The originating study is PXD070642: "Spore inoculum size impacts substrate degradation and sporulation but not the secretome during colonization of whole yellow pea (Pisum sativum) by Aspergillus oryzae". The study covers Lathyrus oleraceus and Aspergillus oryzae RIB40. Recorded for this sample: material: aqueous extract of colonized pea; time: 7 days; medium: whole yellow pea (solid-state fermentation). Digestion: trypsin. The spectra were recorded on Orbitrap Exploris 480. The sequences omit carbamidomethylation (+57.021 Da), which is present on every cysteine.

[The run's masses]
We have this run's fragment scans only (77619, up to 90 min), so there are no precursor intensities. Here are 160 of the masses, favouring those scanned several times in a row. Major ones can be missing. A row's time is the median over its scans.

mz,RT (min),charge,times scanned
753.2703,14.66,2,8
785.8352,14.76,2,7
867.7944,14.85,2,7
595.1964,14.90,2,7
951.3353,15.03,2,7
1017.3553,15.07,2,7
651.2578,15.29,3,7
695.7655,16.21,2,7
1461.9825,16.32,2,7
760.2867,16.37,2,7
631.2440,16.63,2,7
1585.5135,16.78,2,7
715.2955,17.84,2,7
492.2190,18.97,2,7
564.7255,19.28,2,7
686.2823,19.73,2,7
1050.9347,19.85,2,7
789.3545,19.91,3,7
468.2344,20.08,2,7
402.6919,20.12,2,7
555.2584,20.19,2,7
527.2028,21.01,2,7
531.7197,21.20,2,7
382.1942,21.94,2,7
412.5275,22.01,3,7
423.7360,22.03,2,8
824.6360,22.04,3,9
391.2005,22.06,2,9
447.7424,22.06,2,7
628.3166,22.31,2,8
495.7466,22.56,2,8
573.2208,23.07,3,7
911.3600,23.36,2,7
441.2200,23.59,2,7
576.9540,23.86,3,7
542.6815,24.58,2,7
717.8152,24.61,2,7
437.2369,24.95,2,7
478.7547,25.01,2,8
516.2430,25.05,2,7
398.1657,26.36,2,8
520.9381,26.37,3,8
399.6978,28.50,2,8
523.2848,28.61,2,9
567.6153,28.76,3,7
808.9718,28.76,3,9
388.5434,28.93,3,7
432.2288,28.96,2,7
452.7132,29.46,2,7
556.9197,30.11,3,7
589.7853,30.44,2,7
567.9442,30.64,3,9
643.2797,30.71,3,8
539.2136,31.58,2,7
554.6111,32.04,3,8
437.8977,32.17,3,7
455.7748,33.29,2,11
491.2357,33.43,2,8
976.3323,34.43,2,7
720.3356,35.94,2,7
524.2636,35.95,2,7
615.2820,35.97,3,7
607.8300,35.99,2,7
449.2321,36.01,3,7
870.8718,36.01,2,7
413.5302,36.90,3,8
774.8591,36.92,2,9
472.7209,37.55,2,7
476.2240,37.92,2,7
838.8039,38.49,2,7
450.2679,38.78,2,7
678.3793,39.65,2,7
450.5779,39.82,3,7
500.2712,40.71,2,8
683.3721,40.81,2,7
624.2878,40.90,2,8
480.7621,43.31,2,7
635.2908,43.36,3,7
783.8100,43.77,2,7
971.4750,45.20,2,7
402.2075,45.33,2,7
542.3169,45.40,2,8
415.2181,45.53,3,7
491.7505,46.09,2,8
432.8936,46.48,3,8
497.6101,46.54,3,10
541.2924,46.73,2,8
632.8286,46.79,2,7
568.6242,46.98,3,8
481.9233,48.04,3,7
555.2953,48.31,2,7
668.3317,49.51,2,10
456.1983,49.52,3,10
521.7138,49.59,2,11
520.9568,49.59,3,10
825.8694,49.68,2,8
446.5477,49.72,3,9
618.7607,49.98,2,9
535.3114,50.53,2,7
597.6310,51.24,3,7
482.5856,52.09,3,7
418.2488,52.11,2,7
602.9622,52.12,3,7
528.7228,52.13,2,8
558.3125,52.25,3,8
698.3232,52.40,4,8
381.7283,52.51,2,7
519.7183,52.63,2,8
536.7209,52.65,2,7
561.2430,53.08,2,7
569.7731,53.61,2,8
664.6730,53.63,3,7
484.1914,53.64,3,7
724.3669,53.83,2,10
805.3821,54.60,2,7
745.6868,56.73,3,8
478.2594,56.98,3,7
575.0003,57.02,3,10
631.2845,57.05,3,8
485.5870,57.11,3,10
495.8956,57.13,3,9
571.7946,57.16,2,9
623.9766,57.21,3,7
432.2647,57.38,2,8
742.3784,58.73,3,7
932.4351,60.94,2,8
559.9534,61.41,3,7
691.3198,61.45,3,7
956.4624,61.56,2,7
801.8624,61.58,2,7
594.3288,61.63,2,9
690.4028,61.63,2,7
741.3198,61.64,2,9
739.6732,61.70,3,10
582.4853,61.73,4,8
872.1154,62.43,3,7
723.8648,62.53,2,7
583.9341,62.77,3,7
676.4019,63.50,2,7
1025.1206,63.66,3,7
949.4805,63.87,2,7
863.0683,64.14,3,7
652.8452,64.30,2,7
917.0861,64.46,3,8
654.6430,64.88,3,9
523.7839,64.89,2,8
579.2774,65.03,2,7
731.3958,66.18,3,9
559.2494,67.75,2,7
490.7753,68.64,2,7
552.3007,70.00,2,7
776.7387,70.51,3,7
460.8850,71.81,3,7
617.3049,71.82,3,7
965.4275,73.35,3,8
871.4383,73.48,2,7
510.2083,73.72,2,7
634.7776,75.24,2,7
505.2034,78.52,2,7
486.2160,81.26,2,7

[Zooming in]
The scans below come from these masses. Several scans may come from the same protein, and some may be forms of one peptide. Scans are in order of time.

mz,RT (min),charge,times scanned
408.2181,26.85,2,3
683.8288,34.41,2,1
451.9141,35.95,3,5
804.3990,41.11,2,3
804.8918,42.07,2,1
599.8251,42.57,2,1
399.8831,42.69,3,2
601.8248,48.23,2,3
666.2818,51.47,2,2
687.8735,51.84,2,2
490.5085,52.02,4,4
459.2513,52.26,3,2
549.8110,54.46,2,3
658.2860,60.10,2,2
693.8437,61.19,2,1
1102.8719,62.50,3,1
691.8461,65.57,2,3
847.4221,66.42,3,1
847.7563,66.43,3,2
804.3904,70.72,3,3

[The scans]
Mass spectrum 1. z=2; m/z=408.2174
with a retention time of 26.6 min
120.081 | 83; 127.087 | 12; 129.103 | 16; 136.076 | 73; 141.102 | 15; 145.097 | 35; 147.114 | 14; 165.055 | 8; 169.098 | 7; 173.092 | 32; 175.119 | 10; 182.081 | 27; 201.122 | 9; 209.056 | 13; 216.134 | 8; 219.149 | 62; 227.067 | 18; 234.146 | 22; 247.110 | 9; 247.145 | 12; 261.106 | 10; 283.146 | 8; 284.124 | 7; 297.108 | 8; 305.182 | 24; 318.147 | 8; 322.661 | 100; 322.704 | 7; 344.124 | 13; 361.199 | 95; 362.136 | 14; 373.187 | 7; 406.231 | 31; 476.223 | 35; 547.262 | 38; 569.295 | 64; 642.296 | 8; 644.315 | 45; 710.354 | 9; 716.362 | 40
Likeliest peptide: VFYTASK
Assignment confidence: 99%
Protein: DNA, SC020 (AO090020000042, Q2U576)
Labelled peaks: 120.081: Imm-F, 129.103: y1-H2O+, 136.076: Imm-Y, 145.097: TA-CO internal, 147.114: y1+, 173.092: TA internal, 216.134: y2-H2O+, 219.149: a2+, 234.146: y2+, 247.145: b2+, 305.182: y3+, 406.231: y4+, 569.295: y5+, 716.362: y6+

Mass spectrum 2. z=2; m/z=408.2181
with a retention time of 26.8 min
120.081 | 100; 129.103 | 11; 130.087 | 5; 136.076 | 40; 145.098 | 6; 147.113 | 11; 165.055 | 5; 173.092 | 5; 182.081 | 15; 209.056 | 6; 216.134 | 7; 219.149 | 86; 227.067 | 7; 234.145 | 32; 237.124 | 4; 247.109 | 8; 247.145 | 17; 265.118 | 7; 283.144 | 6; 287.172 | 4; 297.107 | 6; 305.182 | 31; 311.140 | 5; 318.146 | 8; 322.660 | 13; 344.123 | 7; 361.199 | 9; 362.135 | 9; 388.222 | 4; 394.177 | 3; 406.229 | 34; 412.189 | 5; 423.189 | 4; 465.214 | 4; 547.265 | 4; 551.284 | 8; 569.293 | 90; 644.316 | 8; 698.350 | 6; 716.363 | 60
Same precursor as scan 1 and at about the same time. Shared peaks include scan 1's b2+, y1+, y2+, y3+, y4+, y5+ and y6+.
Likeliest peptide: VFYTASK
Assignment confidence: 99%
Protein: DNA, SC020 (AO090020000042, Q2U576)
Labelled peaks: 120.081: Imm-F, 129.103: y1-H2O+, 130.087: y1-NH3+, 136.076: Imm-Y, 145.098: TA-CO internal, 147.113: y1+, 173.092: TA internal, 216.134: y2-H2O+, 219.149: a2+, 234.145: y2+, 237.124: YT-CO internal, 247.109: YT-H2O internal, 247.145: b2+, 265.118: YT internal, 283.144: FY-CO internal, 287.172: y3-H2O+, 305.182: y3+, 311.140: FY internal, 388.222: y4-H2O+, 394.177: FYT-H2O internal, 406.229: y4+, 412.189: FYT internal, 423.189: YTAS internal, 551.284: y5-H2O+, 569.293: y5+, 698.350: y6-H2O+, 716.363: y6+

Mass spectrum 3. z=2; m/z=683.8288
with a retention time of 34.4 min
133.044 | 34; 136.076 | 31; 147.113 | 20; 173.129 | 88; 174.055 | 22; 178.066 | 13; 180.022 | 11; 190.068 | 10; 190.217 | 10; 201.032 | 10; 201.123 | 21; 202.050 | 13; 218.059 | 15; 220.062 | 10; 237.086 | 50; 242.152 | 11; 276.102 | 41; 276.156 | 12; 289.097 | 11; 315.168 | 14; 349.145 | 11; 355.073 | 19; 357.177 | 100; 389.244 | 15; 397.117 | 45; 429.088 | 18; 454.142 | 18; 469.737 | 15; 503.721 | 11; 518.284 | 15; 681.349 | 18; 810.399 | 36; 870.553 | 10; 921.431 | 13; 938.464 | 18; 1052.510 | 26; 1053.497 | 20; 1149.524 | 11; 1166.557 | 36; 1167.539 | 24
Likeliest peptide: SLNNQEYELEK
Assignment confidence: 99%
Protein: DNA, SC020 (AO090020000042, Q2U576)
Labelled peaks: 136.076: Imm-Y, 147.113: y1+, 173.129: a2+, 201.123: b2+, 276.156: y2+, 315.168: b3+, 389.244: y3+, 469.737: y7++, 518.284: y4+, 681.349: y5+, 810.399: y6+, 921.431: y7-NH3+, 938.464: y7+, 1052.510: y8+, 1149.524: y9-NH3+, 1166.557: y9+

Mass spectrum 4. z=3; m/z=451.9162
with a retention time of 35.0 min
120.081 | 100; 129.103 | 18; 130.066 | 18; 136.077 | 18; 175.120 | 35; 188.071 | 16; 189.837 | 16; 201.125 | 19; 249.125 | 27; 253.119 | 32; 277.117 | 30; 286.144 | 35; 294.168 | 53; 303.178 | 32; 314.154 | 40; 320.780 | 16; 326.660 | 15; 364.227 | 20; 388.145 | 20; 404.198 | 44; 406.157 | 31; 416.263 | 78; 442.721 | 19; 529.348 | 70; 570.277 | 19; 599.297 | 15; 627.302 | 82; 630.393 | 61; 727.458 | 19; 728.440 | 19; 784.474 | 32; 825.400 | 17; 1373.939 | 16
Likeliest peptide: RHFEGPTLLQR
Assignment confidence: 99%
Protein: DNA, SC020 (AO090020000042, Q2U576)
Labelled peaks: 120.081: Imm-F, 175.120: y1+, 249.125: FE-CO internal, 277.117: FE internal, 294.168: b2+, 303.178: y2+, 314.154: b5++, 364.227: y6++, 404.198: b7-H2O++, 416.263: y3+, 529.348: y4+, 570.277: b4+, 627.302: b5+, 630.393: y5+, 727.458: y6+, 784.474: y7+, 825.400: b7+

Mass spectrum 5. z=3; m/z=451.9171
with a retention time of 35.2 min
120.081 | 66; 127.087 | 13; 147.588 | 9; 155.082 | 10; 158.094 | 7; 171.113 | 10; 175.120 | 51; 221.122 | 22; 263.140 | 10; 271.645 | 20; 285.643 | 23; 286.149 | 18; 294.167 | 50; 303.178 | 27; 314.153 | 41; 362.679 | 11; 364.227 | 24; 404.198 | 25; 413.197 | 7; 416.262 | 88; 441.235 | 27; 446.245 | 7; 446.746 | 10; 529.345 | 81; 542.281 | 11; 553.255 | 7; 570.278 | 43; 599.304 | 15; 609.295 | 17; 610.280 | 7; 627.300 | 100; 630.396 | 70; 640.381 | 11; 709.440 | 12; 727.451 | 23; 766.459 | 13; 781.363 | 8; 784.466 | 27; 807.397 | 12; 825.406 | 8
Same precursor as scan 4 and at about the same time. The peaks in common include that scan's y1+, y2+, y3+, y4+, y5+, y6+, y6++ and y7+.
Likeliest peptide: RHFEGPTLLQR
Assignment confidence: 99%
Protein: DNA, SC020 (AO090020000042, Q2U576)
Labelled peaks: 120.081: Imm-F, 127.087: GP-CO internal, 147.588: b2++, 155.082: GP internal, 158.094: y1-NH3+, 175.120: y1+, 221.122: b3++, 285.643: b4++, 286.149: y2-NH3+, 294.167: b2+, 303.178: y2+, 314.153: b5++, 362.679: b6++, 364.227: y6++, 404.198: b7-H2O++, 413.197: b7++, 416.262: y3+, 441.235: b3+, 446.245: parent-NH3+++, 529.345: y4+, 542.281: a4+, 553.255: b4-NH3+, 570.278: b4+, 599.304: a5+, 609.295: b5-H2O+, 610.280: b5-NH3+, 627.300: b5+, 630.396: y5+, 709.440: y6-H2O+, 727.451: y6+, 766.459: y7-H2O+, 784.466: y7+, 807.397: b7-H2O+, 825.406: b7+

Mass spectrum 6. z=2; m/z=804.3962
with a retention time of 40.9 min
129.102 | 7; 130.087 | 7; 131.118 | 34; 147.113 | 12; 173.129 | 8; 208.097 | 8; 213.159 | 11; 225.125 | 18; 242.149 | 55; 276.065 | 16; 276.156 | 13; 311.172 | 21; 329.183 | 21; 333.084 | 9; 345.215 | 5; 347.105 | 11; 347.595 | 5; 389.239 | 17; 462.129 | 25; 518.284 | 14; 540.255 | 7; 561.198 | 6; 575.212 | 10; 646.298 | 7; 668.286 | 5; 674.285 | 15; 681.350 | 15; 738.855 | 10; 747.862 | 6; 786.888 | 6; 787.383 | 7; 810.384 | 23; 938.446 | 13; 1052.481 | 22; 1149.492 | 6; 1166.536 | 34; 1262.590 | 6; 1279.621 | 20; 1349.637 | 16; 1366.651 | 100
Relative to scan 3, the neutral mass is about 241.13 Da heavier. The peaks in common include scan 3's y1+, y2+, y3+, y4+, y5+, y6+, y7+ and y9+.
Likeliest peptide: IQSLNNQEYELEK
Assignment confidence: 99%
Protein: DNA, SC020 (AO090020000042, Q2U576)
Labelled peaks: 129.102: y1-H2O+, 130.087: y1-NH3+, 147.113: y1+, 225.125: b2-NH3+, 242.149: b2+, 276.156: y2+, 311.172: b3-H2O+, 329.183: b3+, 389.239: y3+, 518.284: y4+, 681.350: y5+, 738.855: y12-H2O++, 747.862: y12++, 810.384: y6+, 938.446: y7+, 1052.481: y8+, 1166.536: y9+, 1262.590: y10-NH3+, 1279.621: y10+, 1349.637: y11-NH3+, 1366.651: y11+

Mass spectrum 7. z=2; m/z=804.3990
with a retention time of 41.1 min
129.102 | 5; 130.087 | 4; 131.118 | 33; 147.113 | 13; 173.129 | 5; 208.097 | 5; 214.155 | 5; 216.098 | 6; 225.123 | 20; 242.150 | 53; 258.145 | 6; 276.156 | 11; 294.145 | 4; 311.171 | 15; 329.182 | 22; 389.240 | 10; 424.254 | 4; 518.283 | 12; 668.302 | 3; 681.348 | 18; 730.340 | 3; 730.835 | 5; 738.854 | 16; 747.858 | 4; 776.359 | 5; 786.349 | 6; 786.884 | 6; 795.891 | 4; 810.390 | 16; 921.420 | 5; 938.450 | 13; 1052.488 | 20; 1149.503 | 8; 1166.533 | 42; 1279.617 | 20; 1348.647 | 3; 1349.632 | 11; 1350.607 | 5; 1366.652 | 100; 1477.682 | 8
The same precursor as scan 6 and at about the same time. The peaks in common include scan 6's y5+, y6+, y7+, y8+, y9+, y10+, y11+ and y12++.
Likeliest peptide: IQSLNNQEYELEK
Assignment confidence: 99%
Protein: DNA, SC020 (AO090020000042, Q2U576)
Labelled peaks: 129.102: y1-H2O+, 130.087: y1-NH3+, 147.113: y1+, 214.155: a2+, 216.098: QS internal, 225.123: b2-NH3+, 242.150: b2+, 258.145: y2-H2O+, 276.156: y2+, 311.171: b3-H2O+, 329.182: b3+, 389.240: y3+, 424.254: b4-H2O+, 518.283: y4+, 681.348: y5+, 738.854: y12-H2O++, 747.858: y12++, 795.891: parent-NH3++, 810.390: y6+, 921.420: y7-NH3+, 938.450: y7+, 1052.488: y8+, 1149.503: y9-NH3+, 1166.533: y9+, 1279.617: y10+, 1348.647: y11-H2O+, 1349.632: y11-NH3+, 1366.652: y11+, 1477.682: y12-NH3+

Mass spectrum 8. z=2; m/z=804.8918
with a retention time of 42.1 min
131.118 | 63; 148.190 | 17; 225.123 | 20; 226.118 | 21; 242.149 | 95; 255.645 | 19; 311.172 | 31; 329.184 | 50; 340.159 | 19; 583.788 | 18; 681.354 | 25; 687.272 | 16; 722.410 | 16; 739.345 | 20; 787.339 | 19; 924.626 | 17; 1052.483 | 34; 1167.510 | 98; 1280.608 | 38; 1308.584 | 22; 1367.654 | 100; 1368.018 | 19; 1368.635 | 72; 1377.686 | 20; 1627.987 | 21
Against scan 7, the neutral mass is about 0.99 Da heavier. Recurring here: that scan's b2+, b3+, y5+ and y8+. Shifted by that mass: that scan's y9+ to 1167.510, y10+ to 1280.608, y11+ to 1367.654.
Likeliest peptide: IQSLN[+0.9840]NQEYELEK
Assignment confidence: 80%
Lower-ranked matches: IQSLNN[+0.9840]QEYELEK (prob. 5%)
The site of the modification is ambiguous.
Protein: DNA, SC020 (AO090020000042, Q2U576)
Labelled peaks (top candidate): 225.123: b2-NH3+, 242.149: b2+, 311.172: b3-H2O+, 329.184: b3+, 681.354: y5+, 739.345: y12-H2O++, 1052.483: y8+, 1167.510: y9+, 1280.608: y10+, 1367.654: y11+

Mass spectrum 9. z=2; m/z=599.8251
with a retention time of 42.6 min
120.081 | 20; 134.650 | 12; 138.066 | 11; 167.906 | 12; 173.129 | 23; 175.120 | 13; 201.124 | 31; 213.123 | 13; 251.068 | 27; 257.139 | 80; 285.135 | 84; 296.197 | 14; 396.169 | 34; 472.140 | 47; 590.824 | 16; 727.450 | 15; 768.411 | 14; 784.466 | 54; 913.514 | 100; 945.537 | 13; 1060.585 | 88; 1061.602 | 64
Likeliest peptide: HFEGPTLLQR selected as M+1
Assignment confidence: 99%
Protein: DNA, SC020 (AO090020000042, Q2U576)
Labelled peaks: 120.081: Imm-F, 175.120: y1+, 257.139: a2+, 285.135: b2+, 396.169: b3-H2O+, 727.450: y6+, 784.466: y7+, 913.514: y8+, 1060.585: y9+

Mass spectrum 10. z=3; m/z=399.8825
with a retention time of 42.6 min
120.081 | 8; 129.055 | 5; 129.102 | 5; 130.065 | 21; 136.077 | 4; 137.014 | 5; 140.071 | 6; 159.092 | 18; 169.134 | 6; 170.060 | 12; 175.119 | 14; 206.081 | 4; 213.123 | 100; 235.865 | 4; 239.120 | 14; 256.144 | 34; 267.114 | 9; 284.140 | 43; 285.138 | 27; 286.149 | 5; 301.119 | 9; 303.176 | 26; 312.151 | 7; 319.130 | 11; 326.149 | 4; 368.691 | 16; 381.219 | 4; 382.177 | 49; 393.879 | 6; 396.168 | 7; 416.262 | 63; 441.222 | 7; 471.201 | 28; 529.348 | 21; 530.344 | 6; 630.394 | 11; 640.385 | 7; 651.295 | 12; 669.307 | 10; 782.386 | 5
Compared with scan 4, the neutral mass is about 156.10 Da lighter. Shared peaks include that scan's y1+, y2+, y3+, y4+ and y5+. Shifted by that mass: that scan's b5+ to 471.201 (b4+ here), b7+ to 669.307 (b6+ here).
Likeliest peptide: HFEGPTLLQR
Assignment confidence: 99%
Protein: DNA, SC020 (AO090020000042, Q2U576)
Labelled peaks: 120.081: Imm-F, 175.119: y1+, 285.138: b2+, 286.149: y2-NH3+, 303.176: y2+, 326.149: b6-H2O++, 393.879: parent-H2O+++, 396.168: b3-H2O+, 416.262: y3+, 471.201: b4+, 529.348: y4+, 630.394: y5+, 651.295: b6-H2O+, 669.307: b6+, 782.386: b7+

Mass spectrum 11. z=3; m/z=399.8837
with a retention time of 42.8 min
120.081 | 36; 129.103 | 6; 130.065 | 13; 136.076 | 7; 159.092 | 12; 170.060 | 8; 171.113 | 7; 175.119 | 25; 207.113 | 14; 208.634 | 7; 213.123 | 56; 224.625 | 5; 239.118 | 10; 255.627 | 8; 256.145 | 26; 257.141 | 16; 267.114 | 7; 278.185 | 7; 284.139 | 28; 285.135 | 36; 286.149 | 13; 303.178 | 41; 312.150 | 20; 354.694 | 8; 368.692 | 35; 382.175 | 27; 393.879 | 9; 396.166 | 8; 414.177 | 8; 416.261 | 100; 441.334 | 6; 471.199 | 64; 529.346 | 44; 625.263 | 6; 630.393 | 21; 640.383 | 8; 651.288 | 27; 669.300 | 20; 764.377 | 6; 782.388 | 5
Same precursor as scan 10 and at about the same time. The peaks in common include that scan's b4+, b6+, b7+, y1+, y2+, y3+, y4+ and y5+.
Likeliest peptide: HFEGPTLLQR
Assignment confidence: 99%
Protein: DNA, SC020 (AO090020000042, Q2U576)
Labelled peaks: 120.081: Imm-F, 175.119: y1+, 208.634: y3++, 257.141: a2+, 285.135: b2+, 286.149: y2-NH3+, 303.178: y2+, 393.879: parent-H2O+++, 396.166: b3-H2O+, 414.177: b3+, 416.261: y3+, 471.199: b4+, 529.346: y4+, 630.393: y5+, 651.288: b6-H2O+, 669.300: b6+, 764.377: b7-H2O+, 782.388: b7+

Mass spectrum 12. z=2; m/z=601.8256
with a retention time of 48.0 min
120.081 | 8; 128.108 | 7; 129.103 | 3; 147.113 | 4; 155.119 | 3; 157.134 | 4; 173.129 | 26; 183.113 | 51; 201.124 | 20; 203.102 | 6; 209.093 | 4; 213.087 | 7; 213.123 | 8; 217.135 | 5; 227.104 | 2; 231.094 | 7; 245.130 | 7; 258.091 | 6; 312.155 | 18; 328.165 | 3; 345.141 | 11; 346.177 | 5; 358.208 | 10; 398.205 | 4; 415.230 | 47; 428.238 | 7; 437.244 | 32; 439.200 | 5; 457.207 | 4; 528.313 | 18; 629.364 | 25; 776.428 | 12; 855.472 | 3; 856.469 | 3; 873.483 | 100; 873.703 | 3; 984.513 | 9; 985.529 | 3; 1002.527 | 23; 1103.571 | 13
Likeliest peptide: VTEPFTIGPNK
Assignment confidence: 99%
Protein: DNA, SC020 (AO090020000042, Q2U576)
Labelled peaks: 120.081: Imm-F, 129.103: y1-H2O+, 147.113: y1+, 173.129: a2+, 183.113: b2-H2O+, 201.124: b2+, 209.093: EP-H2O internal, 217.135: PF-CO internal, 227.104: EP internal, 245.130: PF internal, 312.155: b3-H2O+, 328.165: PFT-H2O internal, 346.177: PFT internal, 358.208: y3+, 398.205: y4-NH3+, 415.230: y4+, 428.238: y8-H2O++, 437.244: y8++, 528.313: y5+, 629.364: y6+, 776.428: y7+, 855.472: y8-H2O+, 873.483: y8+, 984.513: y9-H2O+, 1002.527: y9+, 1103.571: y10+

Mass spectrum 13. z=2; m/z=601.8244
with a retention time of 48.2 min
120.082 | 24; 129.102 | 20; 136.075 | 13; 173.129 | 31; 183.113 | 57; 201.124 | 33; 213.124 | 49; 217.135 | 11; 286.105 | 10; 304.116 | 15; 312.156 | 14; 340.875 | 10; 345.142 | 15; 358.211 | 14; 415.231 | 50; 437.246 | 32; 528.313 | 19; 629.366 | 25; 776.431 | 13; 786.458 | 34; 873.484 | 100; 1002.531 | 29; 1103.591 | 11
Same precursor as scan 12 and at about the same time. Shared peaks include scan 12's y4+, y5+, y6+, y7+, y8+, y8++, y9+ and y10+.
Likeliest peptide: VTEPFTIGPNK
Assignment confidence: 99%
Protein: DNA, SC020 (AO090020000042, Q2U576)
Labelled peaks: 120.082: Imm-F, 129.102: y1-H2O+, 173.129: a2+, 183.113: b2-H2O+, 201.124: b2+, 312.156: b3-H2O+, 358.211: y3+, 415.231: y4+, 437.246: y8++, 528.313: y5+, 629.366: y6+, 776.431: y7+, 873.484: y8+, 1002.531: y9+, 1103.591: y10+

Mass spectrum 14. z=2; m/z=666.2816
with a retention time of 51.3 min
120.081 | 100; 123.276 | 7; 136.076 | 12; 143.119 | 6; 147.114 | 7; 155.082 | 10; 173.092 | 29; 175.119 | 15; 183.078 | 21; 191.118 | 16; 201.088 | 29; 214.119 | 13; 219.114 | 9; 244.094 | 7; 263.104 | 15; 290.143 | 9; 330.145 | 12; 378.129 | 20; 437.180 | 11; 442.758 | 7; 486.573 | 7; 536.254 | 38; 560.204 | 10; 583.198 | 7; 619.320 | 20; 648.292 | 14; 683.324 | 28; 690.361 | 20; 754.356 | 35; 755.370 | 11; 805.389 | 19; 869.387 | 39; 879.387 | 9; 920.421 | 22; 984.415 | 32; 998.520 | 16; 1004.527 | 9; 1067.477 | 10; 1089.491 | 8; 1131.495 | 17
Likeliest peptide: EAFDDAFVM[+15.9949]DR
Assignment confidence: 99%
Protein: DNA, SC020 (AO090020000042, Q2U576)
Labelled peaks: 120.081: Imm-F, 173.092: a2+, 175.119: y1+, 183.078: b2-H2O+, 191.118: AF-CO internal, 201.088: b2+, 219.114: AF internal, 263.104: FD internal, 290.143: y2+, 330.145: b3-H2O+, 378.129: FDD internal, 437.180: y3+, 536.254: y4+, 560.204: b5-H2O+, 619.320: y5-CH4SO+, 683.324: y5+, 690.361: y6-CH4SO+, 754.356: y6+, 805.389: y7-CH4SO+, 869.387: y7+, 984.415: y8+, 1067.477: y9-CH4SO+, 1131.495: y9+

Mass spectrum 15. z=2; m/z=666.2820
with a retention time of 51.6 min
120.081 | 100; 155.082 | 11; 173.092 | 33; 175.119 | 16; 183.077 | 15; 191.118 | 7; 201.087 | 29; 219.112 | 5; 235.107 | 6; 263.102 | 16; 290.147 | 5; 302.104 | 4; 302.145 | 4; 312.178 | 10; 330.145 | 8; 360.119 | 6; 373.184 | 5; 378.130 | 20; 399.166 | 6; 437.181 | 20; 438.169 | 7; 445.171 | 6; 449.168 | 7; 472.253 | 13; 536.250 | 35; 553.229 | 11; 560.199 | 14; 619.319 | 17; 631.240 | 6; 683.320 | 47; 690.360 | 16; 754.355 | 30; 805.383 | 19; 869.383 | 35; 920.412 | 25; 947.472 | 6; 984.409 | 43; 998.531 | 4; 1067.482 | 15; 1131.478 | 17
The same precursor as scan 14 and at about the same time. Shared peaks include that scan's y2+, y3+, y4+, y5+, y6+, y7+, y8+ and y9+.
Likeliest peptide: EAFDDAFVM[+15.9949]DR
Assignment confidence: 99%
Protein: DNA, SC020 (AO090020000042, Q2U576)
Labelled peaks: 120.081: Imm-F, 173.092: a2+, 175.119: y1+, 183.077: b2-H2O+, 191.118: AF-CO internal, 201.087: b2+, 219.112: AF internal, 235.107: FD-CO internal, 263.102: FD internal, 290.147: y2+, 330.145: b3-H2O+, 373.184: y3-CH4SO+, 378.130: FDD internal, 437.181: y3+, 445.171: b4-H2O+, 449.168: AFDD internal, 472.253: y4-CH4SO+, 536.250: y4+, 560.199: b5-H2O+, 619.319: y5-CH4SO+, 631.240: b6-H2O+, 683.320: y5+, 690.360: y6-CH4SO+, 754.355: y6+, 805.383: y7-CH4SO+, 869.383: y7+, 920.412: y8-CH4SO+, 984.409: y8+, 1067.482: y9-CH4SO+, 1131.478: y9+

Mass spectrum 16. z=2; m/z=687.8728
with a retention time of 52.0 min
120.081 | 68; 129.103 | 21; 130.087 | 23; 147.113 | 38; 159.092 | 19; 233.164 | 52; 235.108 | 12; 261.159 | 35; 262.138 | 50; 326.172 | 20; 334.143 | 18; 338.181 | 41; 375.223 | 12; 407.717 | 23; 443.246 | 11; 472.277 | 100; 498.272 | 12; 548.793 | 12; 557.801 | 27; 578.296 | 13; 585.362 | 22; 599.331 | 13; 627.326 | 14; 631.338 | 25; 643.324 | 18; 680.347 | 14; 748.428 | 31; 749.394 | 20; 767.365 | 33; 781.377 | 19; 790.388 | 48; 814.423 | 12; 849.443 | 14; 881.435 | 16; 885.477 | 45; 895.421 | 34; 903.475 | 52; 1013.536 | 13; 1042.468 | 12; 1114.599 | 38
Likeliest peptide: LFTQHYLPLDK
Assignment confidence: 99%
Protein: DNA, SC020 (AO090020000042, Q2U576)
Labelled peaks: 120.081: Imm-F, 129.103: y1-H2O+, 130.087: y1-NH3+, 147.113: y1+, 233.164: a2+, 261.159: b2+, 262.138: y2+, 326.172: PLD internal, 375.223: y3+, 443.246: y7++, 472.277: y4+, 498.272: y8-H2O++, 548.793: b9-NH3++, 557.801: y9++, 585.362: y5+, 599.331: a5+, 627.326: b5+, 631.338: y10++, 748.428: y6+, 790.388: b6+, 885.477: y7+, 903.475: b7+, 1013.536: y8+, 1114.599: y9+

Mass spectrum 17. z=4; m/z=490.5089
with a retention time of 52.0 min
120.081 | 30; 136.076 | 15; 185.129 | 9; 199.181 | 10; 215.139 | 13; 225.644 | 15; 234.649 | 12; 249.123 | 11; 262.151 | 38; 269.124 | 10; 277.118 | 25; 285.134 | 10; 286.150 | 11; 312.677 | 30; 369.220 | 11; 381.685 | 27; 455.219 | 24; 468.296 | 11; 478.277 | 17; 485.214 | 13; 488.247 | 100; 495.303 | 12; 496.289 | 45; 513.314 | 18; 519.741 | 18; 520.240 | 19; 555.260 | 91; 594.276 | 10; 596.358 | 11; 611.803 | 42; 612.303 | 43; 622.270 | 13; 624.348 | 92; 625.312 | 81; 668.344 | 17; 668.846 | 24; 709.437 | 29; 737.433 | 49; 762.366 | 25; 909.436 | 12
Likeliest peptide: ERPLQLLAEFHHPESR
Assignment confidence: 99%
Protein: DNA, SC020 (AO090020000042, Q2U576)
Labelled peaks: 120.081: Imm-F, 185.129: LA internal, 249.123: EF-CO internal, 262.151: y2+, 269.124: b2-NH3+, 277.118: EF internal, 285.134: FH internal, 286.150: b2+, 312.677: b5++, 369.220: b6++, 381.685: y6++, 455.219: y7++, 468.296: a4+, 478.277: b4-H2O+, 485.214: AEFH internal, 488.247: y4+, 495.303: RPLQ internal, 496.289: b4+, 519.741: y8++, 520.240: y8++ iso1, 555.260: y9++, 611.803: y10++, 612.303: y10++ iso1, 624.348: b5+, 625.312: y5+, 668.344: y11++, 668.846: y11++ iso1, 709.437: a6+, 737.433: b6+, 762.366: y6+, 909.436: y7+

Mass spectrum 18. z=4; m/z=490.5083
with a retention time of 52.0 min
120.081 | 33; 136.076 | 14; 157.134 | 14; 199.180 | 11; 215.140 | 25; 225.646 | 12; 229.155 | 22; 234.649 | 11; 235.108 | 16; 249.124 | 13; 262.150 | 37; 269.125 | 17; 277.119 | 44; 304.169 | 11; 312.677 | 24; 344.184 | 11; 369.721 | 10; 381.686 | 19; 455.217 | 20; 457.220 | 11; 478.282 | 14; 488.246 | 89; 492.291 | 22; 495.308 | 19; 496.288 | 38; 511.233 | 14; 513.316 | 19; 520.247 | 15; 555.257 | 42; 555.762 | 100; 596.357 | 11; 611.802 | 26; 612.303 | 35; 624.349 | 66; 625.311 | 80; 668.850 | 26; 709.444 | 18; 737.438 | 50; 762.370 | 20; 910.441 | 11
The same precursor as scan 17 and at about the same time. Shared peaks include that scan's y2+, y4+, y5+, y6+, y6++, y7++, y9++ and y10++.
Likeliest peptide: ERPLQLLAEFHHPESR
Assignment confidence: 99%
Protein: DNA, SC020 (AO090020000042, Q2U576)
Labelled peaks: 120.081: Imm-F, 249.124: EF-CO internal, 262.150: y2+, 269.125: b2-NH3+, 277.119: EF internal, 304.169: b5-NH3++, 312.677: b5++, 381.686: y6++, 455.217: y7++, 478.282: b4-H2O+, 488.246: y4+, 495.308: RPLQ internal, 496.288: b4+, 511.233: y8-NH3++, 555.257: y9++, 611.802: y10++, 612.303: y10++ iso1, 624.349: b5+, 625.311: y5+, 737.438: b6+, 762.370: y6+

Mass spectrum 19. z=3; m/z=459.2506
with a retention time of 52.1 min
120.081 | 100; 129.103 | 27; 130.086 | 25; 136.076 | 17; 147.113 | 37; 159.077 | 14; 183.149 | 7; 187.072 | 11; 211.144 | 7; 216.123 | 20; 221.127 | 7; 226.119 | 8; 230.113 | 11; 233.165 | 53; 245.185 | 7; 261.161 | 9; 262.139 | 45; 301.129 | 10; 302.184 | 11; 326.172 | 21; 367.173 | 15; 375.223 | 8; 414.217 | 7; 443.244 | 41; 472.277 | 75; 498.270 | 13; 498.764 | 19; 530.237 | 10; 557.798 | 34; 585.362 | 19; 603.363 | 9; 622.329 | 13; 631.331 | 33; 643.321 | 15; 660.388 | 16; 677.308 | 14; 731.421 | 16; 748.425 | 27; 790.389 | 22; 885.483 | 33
Likeliest peptide: LFTQHYLPLDK selected as M+1
Assignment confidence: 99%
Protein: DNA, SC020 (AO090020000042, Q2U576)
Labelled peaks: 120.081: Imm-F, 129.103: y1-H2O+, 130.086: y1-NH3+, 136.076: Imm-Y, 147.113: y1+, 183.149: LP-CO internal, 211.144: LP internal, 230.113: TQ internal, 233.165: a2+, 261.161: b2+, 262.139: y2+, 301.129: HY internal, 326.172: PLD internal, 367.173: TQH internal, 375.223: y3+, 443.244: y7++, 472.277: y4+, 498.270: y8-H2O++, 498.764: y8-NH3++, 530.237: TQHY internal, 557.798: y9++, 585.362: y5+, 622.329: y10-H2O++, 631.331: y10++, 748.425: y6+, 790.389: b6+, 885.483: y7+

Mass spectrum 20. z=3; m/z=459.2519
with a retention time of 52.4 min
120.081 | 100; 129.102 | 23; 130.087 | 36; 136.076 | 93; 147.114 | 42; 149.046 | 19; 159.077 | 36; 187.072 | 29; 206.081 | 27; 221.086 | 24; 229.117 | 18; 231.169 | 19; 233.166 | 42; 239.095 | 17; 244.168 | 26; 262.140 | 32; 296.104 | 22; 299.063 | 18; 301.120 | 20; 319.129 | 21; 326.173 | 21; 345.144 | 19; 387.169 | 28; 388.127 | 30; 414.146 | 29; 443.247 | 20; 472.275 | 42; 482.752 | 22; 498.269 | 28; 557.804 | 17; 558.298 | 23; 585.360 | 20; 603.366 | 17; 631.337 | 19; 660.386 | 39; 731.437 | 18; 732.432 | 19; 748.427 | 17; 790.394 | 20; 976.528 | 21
Likeliest peptide: LFTQHYLPLDK selected as M+1
Assignment confidence: 99%
Protein: DNA, SC020 (AO090020000042, Q2U576)
Labelled peaks: 120.081: Imm-F, 129.102: y1-H2O+, 130.087: y1-NH3+, 136.076: Imm-Y, 147.114: y1+, 229.117: LD internal, 233.166: a2+, 262.140: y2+, 326.173: PLD internal, 443.247: y7++, 472.275: y4+, 498.269: y8-H2O++, 557.804: y9++, 585.360: y5+, 631.337: y10++, 748.427: y6+, 790.394: b6+

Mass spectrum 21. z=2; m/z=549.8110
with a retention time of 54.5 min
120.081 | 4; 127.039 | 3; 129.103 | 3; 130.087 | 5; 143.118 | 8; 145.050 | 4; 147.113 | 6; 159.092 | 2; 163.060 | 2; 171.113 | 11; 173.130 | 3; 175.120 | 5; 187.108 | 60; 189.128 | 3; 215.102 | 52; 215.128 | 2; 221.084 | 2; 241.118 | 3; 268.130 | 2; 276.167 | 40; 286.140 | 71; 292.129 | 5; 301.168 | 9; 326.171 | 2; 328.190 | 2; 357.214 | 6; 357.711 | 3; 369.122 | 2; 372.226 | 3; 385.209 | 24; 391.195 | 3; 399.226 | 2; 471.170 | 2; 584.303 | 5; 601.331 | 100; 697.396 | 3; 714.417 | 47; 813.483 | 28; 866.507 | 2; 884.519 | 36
Likeliest peptide: DVAVIPLDTR
Assignment confidence: 99%
Protein: DNA, SC020 (AO090020000042, Q2U576)
Labelled peaks: 143.118: VA-CO internal, 171.113: VA internal, 175.120: y1+, 187.108: a2+, 215.102: b2+, 268.130: b3-H2O+, 276.167: y2+, 286.140: b3+, 301.168: y5++, 326.171: PLD internal, 357.214: a4+, 357.711: y6++, 385.209: b4+, 391.195: y3+, 584.303: y5-NH3+, 601.331: y5+, 714.417: y6+, 813.483: y7+, 866.507: y8-H2O+, 884.519: y8+

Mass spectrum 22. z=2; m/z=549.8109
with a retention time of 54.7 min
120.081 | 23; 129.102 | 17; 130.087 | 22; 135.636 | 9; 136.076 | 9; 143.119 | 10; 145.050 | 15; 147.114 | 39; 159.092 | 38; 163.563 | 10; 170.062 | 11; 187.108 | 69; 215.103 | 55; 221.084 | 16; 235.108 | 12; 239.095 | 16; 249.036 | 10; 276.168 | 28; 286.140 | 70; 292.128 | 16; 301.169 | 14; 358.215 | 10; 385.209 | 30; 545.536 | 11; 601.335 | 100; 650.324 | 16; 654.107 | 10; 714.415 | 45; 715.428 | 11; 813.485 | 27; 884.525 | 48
Same precursor as scan 21 and at about the same time. Recurring here: scan 21's b3+, b4+, y2+, y5+, y5++, y6+, y7+ and y8+.
Likeliest peptide: DVAVIPLDTR
Assignment confidence: 99%
Protein: DNA, SC020 (AO090020000042, Q2U576)
Labelled peaks: 187.108: a2+, 215.103: b2+, 276.168: y2+, 286.140: b3+, 301.169: y5++, 385.209: b4+, 601.335: y5+, 714.415: y6+, 813.485: y7+, 884.525: y8+

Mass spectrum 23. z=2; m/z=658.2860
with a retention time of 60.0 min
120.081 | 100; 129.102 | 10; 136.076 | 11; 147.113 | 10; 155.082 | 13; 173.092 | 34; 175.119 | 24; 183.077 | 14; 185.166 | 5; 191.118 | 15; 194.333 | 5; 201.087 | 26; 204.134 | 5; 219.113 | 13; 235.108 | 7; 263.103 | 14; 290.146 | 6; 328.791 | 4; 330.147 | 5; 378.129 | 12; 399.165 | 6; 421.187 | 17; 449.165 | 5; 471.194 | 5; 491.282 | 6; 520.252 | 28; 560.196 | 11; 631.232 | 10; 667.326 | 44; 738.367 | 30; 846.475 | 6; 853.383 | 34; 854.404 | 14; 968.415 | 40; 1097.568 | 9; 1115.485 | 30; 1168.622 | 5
Compared with scan 14, this peptide measures about 15.99 Da lighter. Shared peaks include that scan's b2+, y1+ and y2+. Moved by the same mass: that scan's y3+ to 421.187, y4+ to 520.252, y5+ to 667.326, y6+ to 738.367, y7+ to 853.383.
Likeliest peptide: EAFDDAFVMDR
Assignment confidence: 99%
Protein: DNA, SC020 (AO090020000042, Q2U576)
Labelled peaks: 120.081: Imm-F, 173.092: a2+, 175.119: y1+, 183.077: b2-H2O+, 191.118: AF-CO internal, 201.087: b2+, 219.113: AF internal, 235.108: FD-CO internal, 263.103: FD internal, 290.146: y2+, 330.147: b3-H2O+, 378.129: FDD internal, 421.187: y3+, 449.165: AFDD internal, 520.252: y4+, 560.196: b5-H2O+, 631.232: b6-H2O+, 667.326: y5+, 738.367: y6+, 853.383: y7+, 968.415: y8+, 1115.485: y9+

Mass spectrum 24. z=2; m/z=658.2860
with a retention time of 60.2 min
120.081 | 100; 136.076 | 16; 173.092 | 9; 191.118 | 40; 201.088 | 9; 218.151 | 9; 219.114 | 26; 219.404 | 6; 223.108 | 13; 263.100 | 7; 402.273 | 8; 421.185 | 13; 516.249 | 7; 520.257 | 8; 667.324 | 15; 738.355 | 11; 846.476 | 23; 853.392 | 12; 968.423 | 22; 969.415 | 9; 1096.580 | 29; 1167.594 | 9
The same precursor as scan 23 and at about the same time. Recurring here: scan 23's b2+, y3+, y4+, y5+, y6+, y7+ and y8+.
Likeliest peptide: EAFDDAFVMDR
Assignment confidence: 99%
Protein: DNA, SC020 (AO090020000042, Q2U576)
Labelled peaks: 120.081: Imm-F, 173.092: a2+, 191.118: AF-CO internal, 201.088: b2+, 219.114: AF internal, 421.185: y3+, 520.257: y4+, 667.324: y5+, 738.355: y6+, 853.392: y7+, 968.423: y8+

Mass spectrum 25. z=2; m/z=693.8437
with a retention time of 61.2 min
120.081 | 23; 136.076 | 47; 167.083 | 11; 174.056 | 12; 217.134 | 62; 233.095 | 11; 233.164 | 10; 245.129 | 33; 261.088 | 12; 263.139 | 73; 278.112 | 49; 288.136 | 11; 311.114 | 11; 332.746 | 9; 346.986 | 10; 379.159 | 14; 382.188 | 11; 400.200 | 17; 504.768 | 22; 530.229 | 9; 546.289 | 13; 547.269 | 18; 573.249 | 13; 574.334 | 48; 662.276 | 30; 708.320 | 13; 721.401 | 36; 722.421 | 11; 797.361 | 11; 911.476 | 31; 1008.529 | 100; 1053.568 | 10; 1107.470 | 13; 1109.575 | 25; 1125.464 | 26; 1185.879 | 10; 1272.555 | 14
Likeliest peptide: YNTPW[+3.9949]FGATIGR
Assignment confidence: 40%
Protein: DNA, SC020 (AO090020000042, Q2U576), if the peptide is right
Labelled peaks: 120.081: Imm-F, 136.076: Imm-Y, 261.088: b2-NH3+, 278.112: b2+, 288.136: PW[+3.9949] internal, 379.159: b3+, 504.768: y9++, 546.289: y10-H2O++, 574.334: y6+, 721.401: y7+, 911.476: y8+, 1008.529: y9+, 1109.575: y10+

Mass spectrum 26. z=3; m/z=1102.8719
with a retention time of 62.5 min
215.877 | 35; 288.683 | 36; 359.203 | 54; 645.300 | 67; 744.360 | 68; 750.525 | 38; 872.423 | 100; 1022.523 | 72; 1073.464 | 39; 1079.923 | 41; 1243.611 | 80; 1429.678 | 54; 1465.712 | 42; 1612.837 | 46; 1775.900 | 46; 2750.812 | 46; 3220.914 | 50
Likeliest peptide: INLQVHSTEPAFQFYTGQGTNVGAVDGNPSR selected as M+2
Assignment confidence: 70%
Lower-ranked matches: INLQVHSTEPAFQFYTGQ[+0.9840]GTNVGAVDGNPSR selected as M+1 (prob. 20%)
Deamidation and a 13C precursor both add about 1 Da.
Protein: DNA, SC020 (AO090020000042, Q2U576)
Labelled peaks (top candidate): 359.203: y3+, 645.300: y6+, 744.360: y7+, 872.423: y9+, 1022.523: b9+, 1243.611: y13+, 1612.837: b14+, 1775.900: b15+

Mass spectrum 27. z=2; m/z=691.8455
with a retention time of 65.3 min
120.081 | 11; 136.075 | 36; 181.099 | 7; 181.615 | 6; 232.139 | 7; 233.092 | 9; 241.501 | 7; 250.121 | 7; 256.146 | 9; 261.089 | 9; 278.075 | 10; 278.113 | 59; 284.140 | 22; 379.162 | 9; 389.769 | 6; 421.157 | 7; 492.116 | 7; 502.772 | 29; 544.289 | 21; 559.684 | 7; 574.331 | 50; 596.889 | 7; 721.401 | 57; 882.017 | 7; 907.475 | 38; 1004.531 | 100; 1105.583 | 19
Likeliest peptide: YNTPWFGATIGR
Assignment confidence: 99%
Protein: DNA, SC020 (AO090020000042, Q2U576)
Labelled peaks: 120.081: Imm-F, 136.075: Imm-Y, 232.139: y2+, 250.121: a2+, 256.146: PW-CO internal, 261.089: b2-NH3+, 278.113: b2+, 284.140: PW internal, 379.162: b3+, 502.772: y9++, 544.289: y10-H2O++, 574.331: y6+, 721.401: y7+, 907.475: y8+, 1004.531: y9+, 1105.583: y10+

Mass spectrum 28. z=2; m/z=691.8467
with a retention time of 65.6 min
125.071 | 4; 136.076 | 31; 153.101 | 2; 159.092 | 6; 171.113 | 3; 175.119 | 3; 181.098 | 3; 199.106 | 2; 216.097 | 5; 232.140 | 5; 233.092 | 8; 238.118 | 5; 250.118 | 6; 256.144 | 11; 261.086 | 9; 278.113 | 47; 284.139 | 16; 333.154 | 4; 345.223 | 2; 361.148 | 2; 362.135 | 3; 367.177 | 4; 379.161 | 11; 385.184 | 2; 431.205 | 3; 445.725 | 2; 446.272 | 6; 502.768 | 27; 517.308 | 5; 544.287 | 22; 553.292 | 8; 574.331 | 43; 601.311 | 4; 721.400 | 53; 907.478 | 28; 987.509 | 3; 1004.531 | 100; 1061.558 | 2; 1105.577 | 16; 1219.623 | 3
Same precursor as scan 27 and at about the same time. Shared peaks include that scan's b3+, y2+, y6+, y7+, y8+, y9+, y9++ and y10+.
Likeliest peptide: YNTPWFGATIGR
Assignment confidence: 99%
Protein: DNA, SC020 (AO090020000042, Q2U576)
Labelled peaks: 136.076: Imm-Y, 159.092: Imm-W, 171.113: IG internal, 175.119: y1+, 181.098: TP-H2O internal, 199.106: TP internal, 216.097: NT internal, 232.140: y2+, 250.118: a2+, 256.144: PW-CO internal, 261.086: b2-NH3+, 278.113: b2+, 284.139: PW internal, 345.223: y3+, 361.148: b3-H2O+, 362.135: b3-NH3+, 367.177: TPW-H2O internal, 379.161: b3+, 385.184: TPW internal, 431.205: PWF internal, 445.725: y8-NH3++, 446.272: y4+, 502.768: y9++, 517.308: y5+, 544.287: y10-H2O++, 553.292: y10++, 574.331: y6+, 601.311: y11-H2O++, 721.400: y7+, 907.478: y8+, 987.509: y9-NH3+, 1004.531: y9+, 1105.577: y10+, 1219.623: y11+

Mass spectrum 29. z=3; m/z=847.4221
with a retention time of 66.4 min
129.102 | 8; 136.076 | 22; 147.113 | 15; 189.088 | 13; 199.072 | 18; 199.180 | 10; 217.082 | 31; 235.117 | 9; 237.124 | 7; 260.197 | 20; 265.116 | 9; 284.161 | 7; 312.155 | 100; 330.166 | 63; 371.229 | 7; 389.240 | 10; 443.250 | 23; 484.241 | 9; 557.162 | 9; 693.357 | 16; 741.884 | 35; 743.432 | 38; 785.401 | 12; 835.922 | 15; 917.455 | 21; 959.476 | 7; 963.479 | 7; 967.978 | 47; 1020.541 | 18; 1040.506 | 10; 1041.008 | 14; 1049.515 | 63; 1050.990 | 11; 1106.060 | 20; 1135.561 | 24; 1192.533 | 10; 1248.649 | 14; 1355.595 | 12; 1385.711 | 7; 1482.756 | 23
Likeliest peptide: DTLLYTYTSPHLDGGYPGTVEIK
Assignment confidence: 99%
Protein: DNA, SC020 (AO090020000042, Q2U576)
Labelled peaks: 129.102: y1-H2O+, 136.076: Imm-Y, 147.113: y1+, 189.088: a2+, 199.072: b2-H2O+, 217.082: b2+, 235.117: PH internal, 260.197: y2+, 312.155: b3-H2O+, 330.166: b3+, 371.229: y3-H2O+, 389.240: y3+, 443.250: b4+, 484.241: PGTVE internal, 693.357: y13++, 741.884: y14++, 743.432: y7+, 785.401: y15++, 835.922: y16++, 917.455: y17++, 967.978: y18++, 1020.541: y10+, 1049.515: y19++, 1106.060: y20++, 1135.561: y11+, 1248.649: y12+, 1385.711: y13+, 1482.756: y14+

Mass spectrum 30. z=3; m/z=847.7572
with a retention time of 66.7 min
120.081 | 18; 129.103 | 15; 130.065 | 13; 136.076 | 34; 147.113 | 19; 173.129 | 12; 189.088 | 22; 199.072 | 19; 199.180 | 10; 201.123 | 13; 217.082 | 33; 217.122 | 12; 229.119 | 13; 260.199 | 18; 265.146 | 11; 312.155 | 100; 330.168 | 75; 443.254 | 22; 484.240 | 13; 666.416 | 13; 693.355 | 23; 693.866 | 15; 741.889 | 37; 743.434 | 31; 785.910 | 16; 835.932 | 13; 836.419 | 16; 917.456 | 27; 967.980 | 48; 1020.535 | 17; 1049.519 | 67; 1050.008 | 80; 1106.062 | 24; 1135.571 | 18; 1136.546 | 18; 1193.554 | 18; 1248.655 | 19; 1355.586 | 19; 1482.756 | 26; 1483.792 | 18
Likeliest peptide: DTLLYTYTSPHLDGGYPGTVEIK selected as M+1
Assignment confidence: 99%
Protein: DNA, SC020 (AO090020000042, Q2U576)
Labelled peaks: 129.103: y1-H2O+, 136.076: Imm-Y, 147.113: y1+, 173.129: TV-CO internal, 189.088: a2+, 199.072: b2-H2O+, 201.123: TV internal, 217.082: b2+, 229.119: LD internal, 260.199: y2+, 312.155: b3-H2O+, 330.168: b3+, 443.254: b4+, 484.240: PGTVE internal, 693.355: y13++, 741.889: y14++, 743.434: y7+, 835.932: y16++, 917.456: y17++, 967.980: y18++, 1020.535: y10+, 1049.519: y19++, 1106.062: y20++, 1135.571: y11+, 1248.655: y12+, 1482.756: y14+

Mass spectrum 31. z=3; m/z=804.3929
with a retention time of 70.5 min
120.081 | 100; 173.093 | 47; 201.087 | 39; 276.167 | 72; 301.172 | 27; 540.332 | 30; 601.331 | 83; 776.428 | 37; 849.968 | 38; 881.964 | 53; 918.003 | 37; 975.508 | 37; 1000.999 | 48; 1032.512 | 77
Against scan 21, the neutral mass is about 1312.55 Da heavier. The peaks in common include scan 21's y2+, y5+ and y5++.
Likeliest peptide: EAFDDAFVM[+15.9949]DRDVAVIPLDTR
Assignment confidence: 90%
Protein: DNA, SC020 (AO090020000042, Q2U576)
Labelled peaks: 120.081: Imm-F, 173.093: a2+, 201.087: b2+, 276.167: y2+, 301.172: y5++, 601.331: y5+, 849.968: y15-CH4SO++, 881.964: y15++, 1032.512: y18++

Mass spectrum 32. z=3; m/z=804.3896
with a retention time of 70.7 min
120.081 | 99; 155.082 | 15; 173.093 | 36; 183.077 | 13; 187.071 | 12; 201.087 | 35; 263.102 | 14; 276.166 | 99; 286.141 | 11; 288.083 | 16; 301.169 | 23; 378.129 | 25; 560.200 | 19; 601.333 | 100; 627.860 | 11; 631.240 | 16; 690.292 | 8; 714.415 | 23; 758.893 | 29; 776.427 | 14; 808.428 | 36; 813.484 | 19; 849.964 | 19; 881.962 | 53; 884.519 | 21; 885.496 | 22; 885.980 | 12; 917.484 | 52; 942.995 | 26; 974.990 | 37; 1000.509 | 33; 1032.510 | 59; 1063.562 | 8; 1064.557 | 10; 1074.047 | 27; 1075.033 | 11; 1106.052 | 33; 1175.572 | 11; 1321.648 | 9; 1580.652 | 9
The same precursor as scan 31 and at about the same time. Shared peaks include that scan's b2+, y2+, y5+, y5++, y15++ and y18++.
Likeliest peptide: EAFDDAFVM[+15.9949]DRDVAVIPLDTR
Assignment confidence: 99%
Protein: DNA, SC020 (AO090020000042, Q2U576)
Labelled peaks: 120.081: Imm-F, 173.093: a2+, 183.077: b2-H2O+, 187.071: DA internal, 201.087: b2+, 263.102: FD internal, 276.166: y2+, 286.141: DVA internal, 301.169: y5++, 378.129: FDD internal, 560.200: b5-H2O+, 601.333: y5+, 627.860: y11++, 631.240: b6-H2O+, 714.415: y6+, 758.893: y13++, 776.427: y14-CH4SO++, 808.428: y14++, 813.484: y7+, 849.964: y15-CH4SO++, 881.962: y15++, 884.519: y8+, 917.484: y16++, 942.995: y17-CH4SO++, 974.990: y17++, 1000.509: y18-CH4SO++, 1032.510: y18++

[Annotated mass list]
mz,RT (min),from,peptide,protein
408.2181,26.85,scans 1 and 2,VFYTASK,"DNA, SC020 (Q2U576)"
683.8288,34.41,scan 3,SLNNQEYELEK,"DNA, SC020 (Q2U576)"
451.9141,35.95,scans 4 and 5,RHFEGPTLLQR,"DNA, SC020 (Q2U576)"
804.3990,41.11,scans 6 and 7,IQSLNNQEYELEK,"DNA, SC020 (Q2U576)"
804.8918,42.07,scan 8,IQSLN[+0.9840]NQEYELEK (site uncertain),"DNA, SC020 (Q2U576)"
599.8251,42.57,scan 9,HFEGPTLLQR selected as M+1,"DNA, SC020 (Q2U576)"
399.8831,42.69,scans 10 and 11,HFEGPTLLQR,"DNA, SC020 (Q2U576)"
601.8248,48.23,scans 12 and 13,VTEPFTIGPNK,"DNA, SC020 (Q2U576)"
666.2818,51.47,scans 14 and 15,EAFDDAFVM[+15.9949]DR,"DNA, SC020 (Q2U576)"
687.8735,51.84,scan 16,LFTQHYLPLDK,"DNA, SC020 (Q2U576)"
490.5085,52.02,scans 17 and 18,ERPLQLLAEFHHPESR,"DNA, SC020 (Q2U576)"
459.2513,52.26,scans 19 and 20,LFTQHYLPLDK selected as M+1,"DNA, SC020 (Q2U576)"
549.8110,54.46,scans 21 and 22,DVAVIPLDTR,"DNA, SC020 (Q2U576)"
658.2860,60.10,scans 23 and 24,EAFDDAFVMDR,"DNA, SC020 (Q2U576)"
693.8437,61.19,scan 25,YNTPW[+3.9949]FGATIGR (only a guess),"DNA, SC020 (Q2U576), if the peptide is right"
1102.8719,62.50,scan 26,INLQVHSTEPAFQFYTGQGTNVGAVDGNPSR selected as M+2 (uncertain),"DNA, SC020 (Q2U576)"
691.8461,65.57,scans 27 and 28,YNTPWFGATIGR,"DNA, SC020 (Q2U576)"
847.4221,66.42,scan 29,DTLLYTYTSPHLDGGYPGTVEIK,"DNA, SC020 (Q2U576)"
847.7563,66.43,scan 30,DTLLYTYTSPHLDGGYPGTVEIK selected as M+1,"DNA, SC020 (Q2U576)"
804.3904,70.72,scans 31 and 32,EAFDDAFVM[+15.9949]DRDVAVIPLDTR,"DNA, SC020 (Q2U576)"

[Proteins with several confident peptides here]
- Scans 1, 2, 3, 4, 5, 6, 7, 8, 9, 10, 11, 12, 13, 14, 15, 16, 17, 18, 19, 20, 21, 22, 23, 24, 26, 27, 28, 29, 30, 31 and 32: 14 peptides of DNA, SC020 (AO090020000042, Q2U576). These scans cover residues 39-50, 60-72, 89-99, 103-132, 180-190 and 205-283 of its 330 residues. Scan 25 may belong here too.